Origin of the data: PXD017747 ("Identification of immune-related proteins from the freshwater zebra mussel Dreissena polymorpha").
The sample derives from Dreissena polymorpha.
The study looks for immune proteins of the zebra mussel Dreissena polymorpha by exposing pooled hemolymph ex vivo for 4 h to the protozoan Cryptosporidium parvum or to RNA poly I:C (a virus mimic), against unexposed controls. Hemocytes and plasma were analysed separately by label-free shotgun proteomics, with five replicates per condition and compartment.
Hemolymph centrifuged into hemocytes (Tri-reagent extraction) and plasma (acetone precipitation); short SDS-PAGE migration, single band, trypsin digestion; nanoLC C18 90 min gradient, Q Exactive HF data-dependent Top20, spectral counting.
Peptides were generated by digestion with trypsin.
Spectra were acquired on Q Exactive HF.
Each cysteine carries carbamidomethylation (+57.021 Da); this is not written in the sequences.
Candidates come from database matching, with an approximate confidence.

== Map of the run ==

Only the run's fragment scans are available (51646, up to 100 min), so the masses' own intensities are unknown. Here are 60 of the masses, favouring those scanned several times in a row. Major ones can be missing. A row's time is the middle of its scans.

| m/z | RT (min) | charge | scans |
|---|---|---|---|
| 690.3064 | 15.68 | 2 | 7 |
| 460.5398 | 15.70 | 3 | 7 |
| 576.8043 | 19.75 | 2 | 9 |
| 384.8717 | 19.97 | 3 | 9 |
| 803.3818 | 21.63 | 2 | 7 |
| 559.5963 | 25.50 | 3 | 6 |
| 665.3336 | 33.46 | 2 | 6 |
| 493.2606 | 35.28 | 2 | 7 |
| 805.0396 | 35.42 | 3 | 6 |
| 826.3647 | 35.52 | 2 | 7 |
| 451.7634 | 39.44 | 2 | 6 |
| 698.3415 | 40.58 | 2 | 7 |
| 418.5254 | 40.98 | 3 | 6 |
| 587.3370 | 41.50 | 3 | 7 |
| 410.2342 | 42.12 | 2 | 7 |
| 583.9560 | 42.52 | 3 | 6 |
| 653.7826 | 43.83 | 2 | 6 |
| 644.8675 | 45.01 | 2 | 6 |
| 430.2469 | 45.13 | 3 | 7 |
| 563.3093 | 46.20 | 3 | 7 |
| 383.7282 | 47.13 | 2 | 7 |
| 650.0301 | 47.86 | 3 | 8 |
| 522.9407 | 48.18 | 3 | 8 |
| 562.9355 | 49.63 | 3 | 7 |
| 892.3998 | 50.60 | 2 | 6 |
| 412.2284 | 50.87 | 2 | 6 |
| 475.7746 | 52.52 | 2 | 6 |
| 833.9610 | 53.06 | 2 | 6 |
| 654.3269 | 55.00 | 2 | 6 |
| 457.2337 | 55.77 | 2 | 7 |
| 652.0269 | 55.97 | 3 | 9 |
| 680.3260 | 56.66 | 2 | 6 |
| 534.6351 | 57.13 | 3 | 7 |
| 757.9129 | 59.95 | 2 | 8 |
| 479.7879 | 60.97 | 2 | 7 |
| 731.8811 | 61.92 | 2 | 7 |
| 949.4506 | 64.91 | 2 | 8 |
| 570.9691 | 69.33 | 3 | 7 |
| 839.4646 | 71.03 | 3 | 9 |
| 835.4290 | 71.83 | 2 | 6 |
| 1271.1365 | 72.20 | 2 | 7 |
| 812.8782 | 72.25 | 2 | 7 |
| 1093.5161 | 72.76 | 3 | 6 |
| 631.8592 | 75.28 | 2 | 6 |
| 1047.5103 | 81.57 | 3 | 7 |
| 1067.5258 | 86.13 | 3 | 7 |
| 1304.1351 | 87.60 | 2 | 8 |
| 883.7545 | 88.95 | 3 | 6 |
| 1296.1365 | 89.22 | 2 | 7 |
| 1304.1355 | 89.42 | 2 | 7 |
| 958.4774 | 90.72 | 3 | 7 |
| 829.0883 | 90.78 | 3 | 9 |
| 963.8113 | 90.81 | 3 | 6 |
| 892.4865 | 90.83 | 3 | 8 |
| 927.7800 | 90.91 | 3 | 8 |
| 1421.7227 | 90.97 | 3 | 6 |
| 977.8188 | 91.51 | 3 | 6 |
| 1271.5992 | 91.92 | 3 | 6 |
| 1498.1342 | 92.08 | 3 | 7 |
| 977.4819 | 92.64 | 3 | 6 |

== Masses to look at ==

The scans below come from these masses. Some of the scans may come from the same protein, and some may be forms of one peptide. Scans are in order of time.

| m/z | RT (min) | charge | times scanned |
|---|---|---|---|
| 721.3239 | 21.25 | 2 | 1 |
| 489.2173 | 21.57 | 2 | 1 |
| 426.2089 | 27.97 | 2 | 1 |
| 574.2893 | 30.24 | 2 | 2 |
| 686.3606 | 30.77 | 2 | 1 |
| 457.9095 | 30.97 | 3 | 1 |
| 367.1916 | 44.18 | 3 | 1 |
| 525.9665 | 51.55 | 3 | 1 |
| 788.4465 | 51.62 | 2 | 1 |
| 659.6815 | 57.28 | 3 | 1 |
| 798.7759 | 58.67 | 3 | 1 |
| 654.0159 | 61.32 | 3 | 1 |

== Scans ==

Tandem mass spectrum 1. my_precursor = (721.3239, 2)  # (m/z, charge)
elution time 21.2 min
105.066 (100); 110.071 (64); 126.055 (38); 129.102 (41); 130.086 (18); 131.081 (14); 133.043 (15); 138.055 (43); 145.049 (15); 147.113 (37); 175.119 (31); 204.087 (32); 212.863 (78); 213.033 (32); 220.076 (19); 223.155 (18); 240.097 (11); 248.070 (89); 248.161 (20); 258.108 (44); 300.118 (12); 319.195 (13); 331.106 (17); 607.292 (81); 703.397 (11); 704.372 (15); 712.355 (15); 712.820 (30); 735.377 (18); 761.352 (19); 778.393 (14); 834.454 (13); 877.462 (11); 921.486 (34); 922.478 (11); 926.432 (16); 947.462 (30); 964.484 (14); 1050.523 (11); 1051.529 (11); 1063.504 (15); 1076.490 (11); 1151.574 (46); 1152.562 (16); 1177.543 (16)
Annotated peaks: 147.11 [y1]; 248.16 [y2]; 319.20 [y3]; 607.29 [y5]; 778.39 [y6]; 877.46 [y7]; 964.48 [y8]; 248.07 [b2]; 129.10 [y1-H2O]; 130.09 [y1-NH3]; 761.35 [y6-NH3]; 947.46 [y8-NH3]; 1076.49 [y9-NH3]; 1177.54 [y10-NH3]; 331.11 [b3-H2O]; 220.08 [a2]; 712.82 [prec-NH3 2+]; 133.04 [immonium C(cam)]
Peptide: SCTESVK(carb)CQATK
Estimated confidence: 70%
Runners-up: (carb)-SCTESVKCQATK, 15%
Same sequence; the site is what is uncertain.
Source protein: Uncharacterized protein (DPMN_103554, A0A9D4K0X2)

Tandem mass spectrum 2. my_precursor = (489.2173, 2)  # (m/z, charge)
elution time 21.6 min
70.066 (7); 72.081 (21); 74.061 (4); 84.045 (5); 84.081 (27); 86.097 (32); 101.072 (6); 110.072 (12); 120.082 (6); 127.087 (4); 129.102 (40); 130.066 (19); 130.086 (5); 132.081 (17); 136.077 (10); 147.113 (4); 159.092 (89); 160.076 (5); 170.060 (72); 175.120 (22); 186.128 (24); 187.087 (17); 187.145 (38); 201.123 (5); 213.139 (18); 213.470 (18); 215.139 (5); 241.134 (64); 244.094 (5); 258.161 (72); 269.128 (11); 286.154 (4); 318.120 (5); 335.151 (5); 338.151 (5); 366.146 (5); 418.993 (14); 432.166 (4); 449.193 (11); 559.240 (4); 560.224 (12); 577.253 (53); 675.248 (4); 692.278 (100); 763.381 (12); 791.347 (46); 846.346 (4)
Annotated peaks: 175.12 [y1]; 335.15 [y2]; 449.19 [y3]; 577.25 [y4]; 692.28 [y5]; 791.35 [y6]; 286.15 [b2]; 318.12 [y2-NH3]; 432.17 [y3-NH3]; 559.24 [y4-H2O]; 560.22 [y4-NH3]; 675.25 [y5-NH3]; 258.16 [a2]; 244.09 [internal-DQ]; 72.08 [immonium V]; 84.05 [immonium Q-NH3]; 101.07 [immonium Q]; 159.09 [immonium W]
Peptide: WVDQNCR
Estimated confidence: 99%
Source protein: Uncharacterized protein (DPMN_103554, A0A9D4K0X2)

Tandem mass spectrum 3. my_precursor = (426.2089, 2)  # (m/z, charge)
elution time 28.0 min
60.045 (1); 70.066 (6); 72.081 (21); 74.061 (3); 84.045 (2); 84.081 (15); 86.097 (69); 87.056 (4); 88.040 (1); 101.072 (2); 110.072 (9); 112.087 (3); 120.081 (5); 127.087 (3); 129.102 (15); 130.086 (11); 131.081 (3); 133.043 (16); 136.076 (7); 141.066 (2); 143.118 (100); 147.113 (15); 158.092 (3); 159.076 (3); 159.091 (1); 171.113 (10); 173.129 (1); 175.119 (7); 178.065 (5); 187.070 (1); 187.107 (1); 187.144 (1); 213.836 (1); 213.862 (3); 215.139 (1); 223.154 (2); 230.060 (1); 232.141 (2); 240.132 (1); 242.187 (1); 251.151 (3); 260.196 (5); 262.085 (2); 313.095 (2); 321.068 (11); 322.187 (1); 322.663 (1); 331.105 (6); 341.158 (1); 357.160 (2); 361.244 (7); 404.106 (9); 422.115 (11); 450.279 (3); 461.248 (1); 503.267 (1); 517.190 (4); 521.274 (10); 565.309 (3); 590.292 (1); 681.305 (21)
Annotated peaks: 147.11 [y1]; 260.20 [y2]; 361.24 [y3]; 521.27 [y4]; 681.31 [y5]; 341.16 [y5 2+]; 171.11 [b2]; 129.10 [y1-H2O]; 130.09 [y1-NH3]; 242.19 [y2-H2O]; 503.27 [y4-H2O]; 143.12 [a2]; 187.14 [internal-TL-CO]; 215.14 [internal-TL]; 262.09 [internal-CT]; 321.07 [internal-CC]; 404.11 [internal-CCT-H2O]; 422.12 [internal-CCT]; 74.06 [immonium T]; 84.08 [immonium K-NH3]; 86.10 [immonium L/I]; 133.04 [immonium C(cam)]
Peptide: GLCCTLK
Estimated confidence: 90%
Source protein: Uncharacterized protein (DPMN_103554, A0A9D4K0X2)

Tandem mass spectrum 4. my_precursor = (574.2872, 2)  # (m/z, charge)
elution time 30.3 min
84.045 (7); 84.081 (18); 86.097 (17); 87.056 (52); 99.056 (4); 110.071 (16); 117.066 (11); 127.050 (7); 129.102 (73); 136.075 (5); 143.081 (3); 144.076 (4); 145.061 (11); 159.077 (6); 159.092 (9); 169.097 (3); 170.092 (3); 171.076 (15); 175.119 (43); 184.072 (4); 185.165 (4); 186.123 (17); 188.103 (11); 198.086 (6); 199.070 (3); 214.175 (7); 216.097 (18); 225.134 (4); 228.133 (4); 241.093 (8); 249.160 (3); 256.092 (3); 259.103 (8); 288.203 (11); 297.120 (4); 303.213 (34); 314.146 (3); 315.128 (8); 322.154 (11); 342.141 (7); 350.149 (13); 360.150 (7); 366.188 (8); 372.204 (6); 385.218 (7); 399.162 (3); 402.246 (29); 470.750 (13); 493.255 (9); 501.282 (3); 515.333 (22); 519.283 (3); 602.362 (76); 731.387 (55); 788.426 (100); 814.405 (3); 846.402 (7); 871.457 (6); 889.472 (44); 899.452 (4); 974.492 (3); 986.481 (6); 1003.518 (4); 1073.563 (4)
Annotated peaks: 175.12 [y1]; 288.20 [y2]; 402.25 [y3]; 515.33 [y4]; 602.36 [y5]; 788.43 [y7]; 889.47 [y8]; 1003.52 [y9]; 145.06 [b2]; 259.10 [b3]; 360.15 [b4]; 385.22 [y3-NH3]; 871.46 [y8-H2O]; 986.48 [y9-NH3]; 493.26 [y9-H2O 2+]; 127.05 [b2-H2O]; 241.09 [b3-H2O]; 342.14 [b4-H2O]; 399.16 [b5-H2O]; 117.07 [a2]; 159.08 [internal-TG]; 188.10 [internal-NT-CO]; 198.09 [internal-NT-H2O]; 216.10 [internal-NT]; 228.13 [internal-IN]; 84.05 [immonium E-H2O]; 86.10 [immonium L/I]; 87.06 [immonium N]
Peptide: GSNTGESINIR
Estimated confidence: 99%
Source protein: a variant or close relative of Uncharacterized protein (DPMN_103554, A0A9D4K0X2)

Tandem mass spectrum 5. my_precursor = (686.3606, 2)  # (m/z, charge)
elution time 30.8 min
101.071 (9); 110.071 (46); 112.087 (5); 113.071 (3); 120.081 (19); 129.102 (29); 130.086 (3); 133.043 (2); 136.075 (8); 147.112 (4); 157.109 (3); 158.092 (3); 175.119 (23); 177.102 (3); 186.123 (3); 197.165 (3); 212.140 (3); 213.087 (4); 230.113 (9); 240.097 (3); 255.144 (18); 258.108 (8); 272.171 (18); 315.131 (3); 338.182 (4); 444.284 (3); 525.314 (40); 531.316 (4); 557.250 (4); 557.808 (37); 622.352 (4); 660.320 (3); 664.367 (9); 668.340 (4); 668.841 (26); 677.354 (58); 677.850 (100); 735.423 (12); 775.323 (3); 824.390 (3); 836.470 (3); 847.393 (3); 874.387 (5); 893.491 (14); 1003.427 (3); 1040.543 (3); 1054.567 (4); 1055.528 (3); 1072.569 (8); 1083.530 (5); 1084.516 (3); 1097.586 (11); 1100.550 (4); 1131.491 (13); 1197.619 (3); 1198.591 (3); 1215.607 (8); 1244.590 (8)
Annotated peaks: 175.12 [y1]; 272.17 [y2]; 525.31 [y5]; 557.81 [y11 2+]; 258.11 [b2]; 315.13 [b3]; 847.39 [b8]; 1100.55 [b11]; 1197.62 [b12]; 157.11 [y1-H2O]; 158.09 [y1-NH3]; 255.14 [y2-NH3]; 735.42 [y7-NH3]; 836.47 [y8-NH3]; 893.49 [y9-NH3]; 1097.59 [y11-NH3]; 240.10 [b2-H2O]; 1083.53 [b11-NH3]; 101.07 [a1]; 230.11 [a2]; 677.35 [prec-H2O 2+]; 677.85 [prec-NH3 2+]; 112.09 [immonium R-NH3]; 120.08 [immonium F]
Peptide: QEGFGTARPGVPR
Estimated confidence: 90%
Source protein: Uncharacterized protein (DPMN_103554, A0A9D4K0X2)

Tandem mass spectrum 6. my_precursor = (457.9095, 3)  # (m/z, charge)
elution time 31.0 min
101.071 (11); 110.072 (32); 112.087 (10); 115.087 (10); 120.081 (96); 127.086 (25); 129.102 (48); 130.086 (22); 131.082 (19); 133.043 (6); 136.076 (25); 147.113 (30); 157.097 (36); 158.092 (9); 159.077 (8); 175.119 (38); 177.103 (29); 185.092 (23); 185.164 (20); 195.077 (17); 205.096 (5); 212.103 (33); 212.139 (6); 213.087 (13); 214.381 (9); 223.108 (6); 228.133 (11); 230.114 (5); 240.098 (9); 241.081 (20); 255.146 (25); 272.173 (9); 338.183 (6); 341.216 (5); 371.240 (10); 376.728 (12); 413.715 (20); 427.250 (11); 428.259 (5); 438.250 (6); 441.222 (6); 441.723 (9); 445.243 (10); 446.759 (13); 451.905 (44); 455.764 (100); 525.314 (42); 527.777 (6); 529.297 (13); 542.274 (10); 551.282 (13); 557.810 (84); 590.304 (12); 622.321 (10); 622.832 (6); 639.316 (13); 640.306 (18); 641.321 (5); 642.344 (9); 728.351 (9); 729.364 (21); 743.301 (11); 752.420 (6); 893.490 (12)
The same neutral mass as scan 5, at another charge and at about the same time. The peaks in common include scan 5's y1, y2, y5 and y11 2+.
Annotated peaks: 175.12 [y1]; 272.17 [y2]; 371.24 [y3]; 428.26 [y4]; 525.31 [y5]; 341.22 [y6 2+]; 376.73 [y7 2+]; 427.25 [y8 2+]; 455.76 [y9 2+]; 529.30 [y10 2+]; 557.81 [y11 2+]; 622.32 [y12 2+]; 158.09 [y1-NH3]; 255.15 [y2-NH3]; 893.49 [y9-NH3]; 446.76 [y9-H2O 2+]; 240.10 [b2-H2O]; 241.08 [b2-NH3]; 542.27 [b11-NH3 2+]; 590.30 [b12-H2O 2+]; 101.07 [a1]; 230.11 [a2]; 451.91 [prec-H2O 3+]; 129.10 [internal-GV-CO]; 131.08 [internal-GT-CO]; 157.10 [internal-GV]; 159.08 [internal-GT]; 177.10 [internal-GF-CO]; 205.10 [internal-GF]; 112.09 [immonium R-NH3]; 120.08 [immonium F]
Peptide: QEGFGTARPGVPR
Estimated confidence: 99%
Source protein: Uncharacterized protein (DPMN_103554, A0A9D4K0X2)

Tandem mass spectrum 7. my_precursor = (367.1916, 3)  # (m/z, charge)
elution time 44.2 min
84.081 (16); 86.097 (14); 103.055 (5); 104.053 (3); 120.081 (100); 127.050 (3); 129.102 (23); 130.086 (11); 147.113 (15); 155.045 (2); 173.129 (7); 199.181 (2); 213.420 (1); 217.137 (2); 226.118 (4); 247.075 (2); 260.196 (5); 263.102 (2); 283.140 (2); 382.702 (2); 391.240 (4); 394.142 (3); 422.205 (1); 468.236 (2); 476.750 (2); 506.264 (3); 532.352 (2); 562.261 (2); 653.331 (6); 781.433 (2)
Annotated peaks: 147.11 [y1]; 260.20 [y2]; 391.24 [y3]; 506.26 [y4]; 653.33 [y5]; 781.43 [y6]; 476.75 [y8 2+]; 129.10 [y1-H2O]; 130.09 [y1-NH3]; 382.70 [y6-NH3 2+]; 468.24 [y8-NH3 2+]; 247.08 [internal-DM]; 263.10 [internal-FD]; 394.14 [internal-FDM]; 84.08 [immonium K-NH3]; 86.10 [immonium L/I]; 104.05 [immonium M]; 120.08 [immonium F]
Peptide: FGNKFDMLK
Estimated confidence: 99%
Source protein: Uncharacterized protein (DPMN_103554, A0A9D4K0X2)

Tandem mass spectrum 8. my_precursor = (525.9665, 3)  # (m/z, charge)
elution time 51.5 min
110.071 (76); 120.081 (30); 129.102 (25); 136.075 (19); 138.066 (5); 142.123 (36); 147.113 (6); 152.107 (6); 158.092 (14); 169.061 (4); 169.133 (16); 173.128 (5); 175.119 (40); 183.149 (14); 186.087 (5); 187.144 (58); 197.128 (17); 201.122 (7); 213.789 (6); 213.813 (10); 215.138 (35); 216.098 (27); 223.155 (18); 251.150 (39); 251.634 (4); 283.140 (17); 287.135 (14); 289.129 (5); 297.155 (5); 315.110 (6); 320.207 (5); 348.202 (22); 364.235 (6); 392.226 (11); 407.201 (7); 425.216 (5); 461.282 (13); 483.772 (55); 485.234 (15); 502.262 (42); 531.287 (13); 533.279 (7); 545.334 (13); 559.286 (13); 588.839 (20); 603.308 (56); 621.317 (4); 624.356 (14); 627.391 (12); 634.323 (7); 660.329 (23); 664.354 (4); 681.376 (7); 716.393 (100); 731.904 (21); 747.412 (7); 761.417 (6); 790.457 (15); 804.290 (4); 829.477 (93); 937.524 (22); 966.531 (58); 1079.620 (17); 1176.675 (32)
Annotated peaks: 175.12 [y1]; 502.26 [y4]; 251.63 [y4 2+]; 603.31 [y5]; 716.39 [y6]; 829.48 [y7]; 966.53 [y8]; 483.77 [y8 2+]; 1079.62 [y9]; 1176.68 [y10]; 588.84 [y10 2+]; 624.36 [y11 2+]; 681.38 [y12 2+]; 731.90 [y13 2+]; 215.14 [b2]; 747.41 [b7]; 158.09 [y1-NH3]; 287.14 [y2-NH3]; 485.23 [y4-NH3]; 197.13 [b2-H2O]; 187.14 [a2]; 186.09 [internal-NA]; 216.10 [internal-TN]; 223.16 [internal-LH-CO]; 251.15 [internal-LH]; 283.14 [internal-NAP]; 348.20 [internal-PLH]; 364.24 [internal-LHL]; 110.07 [immonium H]
Peptide: ITNAPLHLITPTER
Estimated confidence: 99%
Source protein: Uncharacterized protein (DPMN_103554, A0A9D4K0X2)

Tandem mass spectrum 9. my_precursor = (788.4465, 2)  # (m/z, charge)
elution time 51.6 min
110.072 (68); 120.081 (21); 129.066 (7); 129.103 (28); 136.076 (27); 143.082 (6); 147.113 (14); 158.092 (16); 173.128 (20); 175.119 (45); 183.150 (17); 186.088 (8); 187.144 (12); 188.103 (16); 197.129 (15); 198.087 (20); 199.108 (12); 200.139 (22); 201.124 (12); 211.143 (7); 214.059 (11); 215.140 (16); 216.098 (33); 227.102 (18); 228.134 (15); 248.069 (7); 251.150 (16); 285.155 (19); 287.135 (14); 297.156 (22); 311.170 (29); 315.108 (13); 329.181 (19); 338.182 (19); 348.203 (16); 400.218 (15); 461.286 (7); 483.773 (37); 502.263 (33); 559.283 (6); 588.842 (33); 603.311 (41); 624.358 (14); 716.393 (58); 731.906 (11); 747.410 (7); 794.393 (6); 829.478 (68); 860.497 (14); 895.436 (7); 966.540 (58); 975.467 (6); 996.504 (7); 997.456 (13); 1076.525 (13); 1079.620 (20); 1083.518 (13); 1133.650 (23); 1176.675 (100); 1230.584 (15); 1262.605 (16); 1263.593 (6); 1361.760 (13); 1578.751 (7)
Same neutral mass as scan 8, at another charge and at about the same time. The peaks in common include scan 8's y7, y8, y8 2+, y9, y10, y10 2+, y11 2+ and y13 2+.
Annotated peaks: 175.12 [y1]; 502.26 [y4]; 603.31 [y5]; 716.39 [y6]; 829.48 [y7]; 966.54 [y8]; 483.77 [y8 2+]; 1079.62 [y9]; 1176.68 [y10]; 588.84 [y10 2+]; 624.36 [y11 2+]; 1361.76 [y12]; 731.91 [y13 2+]; 215.14 [b2]; 329.18 [b3]; 400.22 [b4]; 747.41 [b7]; 860.50 [b8]; 158.09 [y1-NH3]; 287.14 [y2-NH3]; 197.13 [b2-H2O]; 311.17 [b3-H2O]; 187.14 [a2]; 183.15 [internal-PL-CO]; 186.09 [internal-NA]; 188.10 [internal-TN-CO]; 198.09 [internal-TN-H2O]; 199.11 [internal-TP]; 211.14 [internal-PL]; 216.10 [internal-TN]; 251.15 [internal-LH]; 348.20 [internal-PLH]; 461.29 [internal-PLHL]; 110.07 [immonium H]
Peptide: ITNAPLHLITPTER
Estimated confidence: 99%
Source protein: Uncharacterized protein (DPMN_103554, A0A9D4K0X2)

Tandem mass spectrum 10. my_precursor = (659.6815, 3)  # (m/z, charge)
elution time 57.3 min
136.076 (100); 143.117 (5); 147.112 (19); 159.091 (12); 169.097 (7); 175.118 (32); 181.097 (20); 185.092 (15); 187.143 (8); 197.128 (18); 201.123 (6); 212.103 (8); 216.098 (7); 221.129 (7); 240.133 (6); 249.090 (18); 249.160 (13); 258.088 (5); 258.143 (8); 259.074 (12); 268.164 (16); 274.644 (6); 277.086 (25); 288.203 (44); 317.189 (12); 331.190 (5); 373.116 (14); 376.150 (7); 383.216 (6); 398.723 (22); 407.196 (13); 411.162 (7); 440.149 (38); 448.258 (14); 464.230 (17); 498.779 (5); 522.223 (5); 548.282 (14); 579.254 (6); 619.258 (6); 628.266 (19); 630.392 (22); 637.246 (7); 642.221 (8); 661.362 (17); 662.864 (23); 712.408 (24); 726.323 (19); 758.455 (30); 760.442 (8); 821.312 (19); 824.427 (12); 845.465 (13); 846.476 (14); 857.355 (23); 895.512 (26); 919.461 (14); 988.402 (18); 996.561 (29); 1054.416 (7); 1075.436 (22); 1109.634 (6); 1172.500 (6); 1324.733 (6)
Annotated peaks: 175.12 [y1]; 630.39 [y6]; 758.46 [y7]; 895.51 [y8]; 448.26 [y8 2+]; 996.56 [y9]; 498.78 [y9 2+]; 1109.63 [y10]; 1324.73 [y13]; 662.86 [y13 2+]; 712.41 [y14 2+]; 277.09 [b2]; 440.15 [b3]; 760.44 [y15-NH3 2+]; 259.07 [b2-H2O]; 376.15 [b3-CH4SO]; 249.09 [a2]; 201.12 [internal-TV]; 216.10 [internal-GGT]; 136.08 [immonium Y]
Peptide: M(ox)EYIVGGTITHQALATVR picked at isotope +1
Estimated confidence: 99%
Source protein: Uncharacterized protein (DPMN_103554, A0A9D4K0X2)

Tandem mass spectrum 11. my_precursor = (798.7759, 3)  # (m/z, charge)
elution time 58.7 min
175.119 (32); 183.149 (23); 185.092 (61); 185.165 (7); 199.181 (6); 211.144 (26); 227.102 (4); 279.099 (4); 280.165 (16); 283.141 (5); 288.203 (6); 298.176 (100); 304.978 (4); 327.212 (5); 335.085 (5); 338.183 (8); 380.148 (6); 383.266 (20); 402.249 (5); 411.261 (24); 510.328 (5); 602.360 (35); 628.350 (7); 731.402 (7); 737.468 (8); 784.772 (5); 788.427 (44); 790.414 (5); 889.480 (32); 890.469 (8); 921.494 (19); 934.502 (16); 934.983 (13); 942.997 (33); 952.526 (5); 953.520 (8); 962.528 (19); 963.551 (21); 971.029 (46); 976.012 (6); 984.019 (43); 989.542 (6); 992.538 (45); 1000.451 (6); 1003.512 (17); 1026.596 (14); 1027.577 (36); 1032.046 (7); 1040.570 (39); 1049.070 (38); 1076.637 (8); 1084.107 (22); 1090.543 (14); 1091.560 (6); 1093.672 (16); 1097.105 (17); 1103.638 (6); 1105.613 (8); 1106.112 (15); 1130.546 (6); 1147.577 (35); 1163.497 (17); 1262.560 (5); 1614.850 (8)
Against scan 4, this peptide measures about 1246.75 Da heavier. Recurring here: scan 4's y1, y2, y3, y5, y7, y8 and y9.
Annotated peaks: 175.12 [y1]; 288.20 [y2]; 402.25 [y3]; 602.36 [y5]; 731.40 [y6]; 788.43 [y7]; 889.48 [y8]; 1003.51 [y9]; 1090.54 [y10]; 1147.58 [y11]; 943.00 [y17 2+]; 992.54 [y18 2+]; 1049.07 [y19 2+]; 1105.61 [y20 2+]; 185.09 [b2]; 298.18 [b3]; 411.26 [b4]; 510.33 [b5]; 737.47 [b7]; 963.55 [b9]; 1076.64 [b10]; 1130.55 [y11-NH3]; 984.02 [y18-NH3 2+]; 1040.57 [y19-NH3 2+]; 1097.11 [y20-NH3 2+]; 280.17 [b3-H2O]; 383.27 [a4]; 183.15 [internal-PL-CO]; 211.14 [internal-PL]; 227.10 [internal-PE]; 327.21 [internal-VAR]; 1106.11 [y20 2+ isotope]
Peptide: SPLIVARPELK(carb)GSNTGESINIR
Estimated confidence: 90%
Source protein: a variant or close relative of Uncharacterized protein (DPMN_103554, A0A9D4K0X2)

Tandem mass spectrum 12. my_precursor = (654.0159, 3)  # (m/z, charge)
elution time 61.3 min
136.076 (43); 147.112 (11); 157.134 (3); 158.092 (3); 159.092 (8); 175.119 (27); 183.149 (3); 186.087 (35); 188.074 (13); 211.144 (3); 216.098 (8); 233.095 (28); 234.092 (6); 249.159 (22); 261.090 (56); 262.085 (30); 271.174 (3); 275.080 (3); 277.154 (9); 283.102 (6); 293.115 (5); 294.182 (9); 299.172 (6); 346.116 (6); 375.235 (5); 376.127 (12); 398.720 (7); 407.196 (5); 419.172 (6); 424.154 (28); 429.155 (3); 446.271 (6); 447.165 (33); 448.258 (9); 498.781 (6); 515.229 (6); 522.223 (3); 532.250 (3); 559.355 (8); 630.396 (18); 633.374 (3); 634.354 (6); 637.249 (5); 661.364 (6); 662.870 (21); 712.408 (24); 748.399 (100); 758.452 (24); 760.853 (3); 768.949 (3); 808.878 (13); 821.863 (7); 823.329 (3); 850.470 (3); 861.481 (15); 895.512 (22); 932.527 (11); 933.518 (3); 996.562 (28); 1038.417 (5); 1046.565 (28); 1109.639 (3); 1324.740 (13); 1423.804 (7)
Annotated peaks: 175.12 [y1]; 375.24 [y3]; 446.27 [y4]; 559.36 [y5]; 630.40 [y6]; 758.45 [y7]; 895.51 [y8]; 448.26 [y8 2+]; 996.56 [y9]; 498.78 [y9 2+]; 1109.64 [y10]; 634.35 [y12 2+]; 1324.74 [y13]; 662.87 [y13 2+]; 1423.80 [y14]; 712.41 [y14 2+]; 768.95 [y15 2+]; 850.47 [y16 2+]; 261.09 [b2]; 424.15 [b3]; 158.09 [y1-NH3]; 271.17 [y5-H2O 2+]; 233.10 [a2]; 216.10 [internal-GGT]; 249.16 [internal-YI-CO]; 277.15 [internal-YI]; 293.12 [internal-EY]; 136.08 [immonium Y]
Peptide: MEYIVGGTITHQALATVR
Estimated confidence: 99%
Source protein: Uncharacterized protein (DPMN_103554, A0A9D4K0X2)

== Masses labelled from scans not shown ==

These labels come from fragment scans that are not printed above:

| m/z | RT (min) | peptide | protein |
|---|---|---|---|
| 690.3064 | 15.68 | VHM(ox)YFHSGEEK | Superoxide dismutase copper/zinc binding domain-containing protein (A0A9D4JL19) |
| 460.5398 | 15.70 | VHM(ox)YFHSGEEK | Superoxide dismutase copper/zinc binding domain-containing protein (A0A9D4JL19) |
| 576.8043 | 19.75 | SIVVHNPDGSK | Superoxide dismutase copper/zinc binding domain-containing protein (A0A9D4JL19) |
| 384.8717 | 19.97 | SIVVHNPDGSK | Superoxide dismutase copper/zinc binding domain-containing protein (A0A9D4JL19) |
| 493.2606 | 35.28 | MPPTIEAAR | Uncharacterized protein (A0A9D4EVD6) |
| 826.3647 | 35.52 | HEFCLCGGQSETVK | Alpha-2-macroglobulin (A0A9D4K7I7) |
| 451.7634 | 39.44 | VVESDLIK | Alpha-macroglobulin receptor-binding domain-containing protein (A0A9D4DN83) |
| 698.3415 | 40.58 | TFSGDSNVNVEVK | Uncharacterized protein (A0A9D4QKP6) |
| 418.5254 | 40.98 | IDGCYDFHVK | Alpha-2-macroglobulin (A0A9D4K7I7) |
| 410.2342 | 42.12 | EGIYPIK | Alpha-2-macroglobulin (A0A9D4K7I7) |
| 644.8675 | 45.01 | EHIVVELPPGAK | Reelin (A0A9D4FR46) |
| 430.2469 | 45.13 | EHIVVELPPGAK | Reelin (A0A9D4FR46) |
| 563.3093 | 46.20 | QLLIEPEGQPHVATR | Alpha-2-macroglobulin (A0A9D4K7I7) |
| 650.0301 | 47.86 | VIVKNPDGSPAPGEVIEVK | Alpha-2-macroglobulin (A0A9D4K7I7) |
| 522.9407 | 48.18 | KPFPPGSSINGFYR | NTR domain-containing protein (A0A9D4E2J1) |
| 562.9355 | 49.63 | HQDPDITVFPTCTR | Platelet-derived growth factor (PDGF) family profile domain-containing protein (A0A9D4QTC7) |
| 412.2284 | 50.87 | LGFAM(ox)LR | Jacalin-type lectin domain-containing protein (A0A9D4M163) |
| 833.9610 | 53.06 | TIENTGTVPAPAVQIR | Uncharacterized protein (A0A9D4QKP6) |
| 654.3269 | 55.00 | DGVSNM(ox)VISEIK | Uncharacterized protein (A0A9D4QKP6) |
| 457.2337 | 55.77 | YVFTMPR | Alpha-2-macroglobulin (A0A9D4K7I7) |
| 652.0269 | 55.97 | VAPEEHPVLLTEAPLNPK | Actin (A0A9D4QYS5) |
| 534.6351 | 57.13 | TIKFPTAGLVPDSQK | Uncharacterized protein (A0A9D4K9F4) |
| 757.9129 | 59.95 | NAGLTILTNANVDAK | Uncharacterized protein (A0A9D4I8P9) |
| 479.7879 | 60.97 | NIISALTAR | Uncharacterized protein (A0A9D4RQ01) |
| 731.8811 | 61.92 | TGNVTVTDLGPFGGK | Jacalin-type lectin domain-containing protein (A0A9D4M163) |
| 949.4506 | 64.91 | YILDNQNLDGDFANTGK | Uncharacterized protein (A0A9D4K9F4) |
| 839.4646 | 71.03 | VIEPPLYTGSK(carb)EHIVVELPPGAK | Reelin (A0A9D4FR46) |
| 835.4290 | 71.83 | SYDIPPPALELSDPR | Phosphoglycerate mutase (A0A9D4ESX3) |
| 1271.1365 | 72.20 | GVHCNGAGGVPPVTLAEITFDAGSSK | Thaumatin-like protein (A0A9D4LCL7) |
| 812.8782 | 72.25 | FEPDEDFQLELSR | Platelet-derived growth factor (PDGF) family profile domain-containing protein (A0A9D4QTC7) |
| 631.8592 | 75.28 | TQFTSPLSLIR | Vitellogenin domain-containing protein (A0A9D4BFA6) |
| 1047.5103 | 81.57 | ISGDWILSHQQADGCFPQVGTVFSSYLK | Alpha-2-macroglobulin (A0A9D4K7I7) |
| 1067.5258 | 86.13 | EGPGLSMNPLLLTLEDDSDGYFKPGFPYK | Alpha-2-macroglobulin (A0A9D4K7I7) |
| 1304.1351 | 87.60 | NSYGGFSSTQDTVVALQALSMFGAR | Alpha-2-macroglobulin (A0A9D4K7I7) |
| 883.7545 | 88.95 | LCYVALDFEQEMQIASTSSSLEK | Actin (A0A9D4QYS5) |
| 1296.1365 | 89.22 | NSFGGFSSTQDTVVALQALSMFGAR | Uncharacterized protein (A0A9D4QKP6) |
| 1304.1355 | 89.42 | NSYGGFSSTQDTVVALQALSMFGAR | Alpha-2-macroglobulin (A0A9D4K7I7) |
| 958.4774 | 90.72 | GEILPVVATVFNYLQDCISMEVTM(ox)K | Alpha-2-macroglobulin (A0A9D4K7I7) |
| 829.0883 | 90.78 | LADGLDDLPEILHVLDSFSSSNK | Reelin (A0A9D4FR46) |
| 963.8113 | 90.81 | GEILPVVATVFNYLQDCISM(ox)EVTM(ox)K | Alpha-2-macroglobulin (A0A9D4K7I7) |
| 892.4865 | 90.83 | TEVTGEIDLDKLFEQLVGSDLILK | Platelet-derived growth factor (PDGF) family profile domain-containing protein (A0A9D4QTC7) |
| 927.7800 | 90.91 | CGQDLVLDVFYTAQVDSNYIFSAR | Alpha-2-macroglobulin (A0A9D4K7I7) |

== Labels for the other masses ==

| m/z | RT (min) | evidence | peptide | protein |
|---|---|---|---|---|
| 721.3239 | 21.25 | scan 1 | SCTESVK(carb)CQATK (site uncertain) | Uncharacterized protein (A0A9D4K0X2) |
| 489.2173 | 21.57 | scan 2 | WVDQNCR | Uncharacterized protein (A0A9D4K0X2) |
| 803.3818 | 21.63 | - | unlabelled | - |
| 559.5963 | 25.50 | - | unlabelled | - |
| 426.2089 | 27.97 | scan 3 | GLCCTLK | Uncharacterized protein (A0A9D4K0X2) |
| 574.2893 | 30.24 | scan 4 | GSNTGESINIR | a variant or close relative of Uncharacterized protein (A0A9D4K0X2) |
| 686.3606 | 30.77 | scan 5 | QEGFGTARPGVPR | Uncharacterized protein (A0A9D4K0X2) |
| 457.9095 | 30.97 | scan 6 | QEGFGTARPGVPR | Uncharacterized protein (A0A9D4K0X2) |
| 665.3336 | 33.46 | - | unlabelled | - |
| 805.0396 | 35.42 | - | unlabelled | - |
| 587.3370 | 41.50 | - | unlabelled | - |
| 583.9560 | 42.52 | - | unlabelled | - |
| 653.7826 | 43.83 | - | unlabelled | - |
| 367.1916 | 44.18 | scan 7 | FGNKFDMLK | Uncharacterized protein (A0A9D4K0X2) |
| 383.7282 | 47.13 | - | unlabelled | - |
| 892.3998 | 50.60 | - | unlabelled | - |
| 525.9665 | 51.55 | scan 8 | ITNAPLHLITPTER | Uncharacterized protein (A0A9D4K0X2) |
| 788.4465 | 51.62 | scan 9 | ITNAPLHLITPTER | Uncharacterized protein (A0A9D4K0X2) |
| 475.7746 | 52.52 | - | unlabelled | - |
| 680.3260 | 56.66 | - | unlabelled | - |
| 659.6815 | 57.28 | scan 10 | M(ox)EYIVGGTITHQALATVR picked at isotope +1 | Uncharacterized protein (A0A9D4K0X2) |
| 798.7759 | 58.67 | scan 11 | SPLIVARPELK(carb)GSNTGESINIR | a variant or close relative of Uncharacterized protein (A0A9D4K0X2) |
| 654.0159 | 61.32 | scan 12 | MEYIVGGTITHQALATVR | Uncharacterized protein (A0A9D4K0X2) |
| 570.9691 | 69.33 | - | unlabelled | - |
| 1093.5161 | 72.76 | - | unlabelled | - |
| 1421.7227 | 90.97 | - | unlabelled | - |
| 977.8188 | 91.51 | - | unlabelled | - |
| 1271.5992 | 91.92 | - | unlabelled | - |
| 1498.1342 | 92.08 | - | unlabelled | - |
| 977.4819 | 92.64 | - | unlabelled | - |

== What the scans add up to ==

- Scans 1, 2, 3, 4, 5, 6, 7, 8, 9, 10, 11 and 12: 9 peptides of Uncharacterized protein (DPMN_103554, A0A9D4K0X2) or of its close relatives.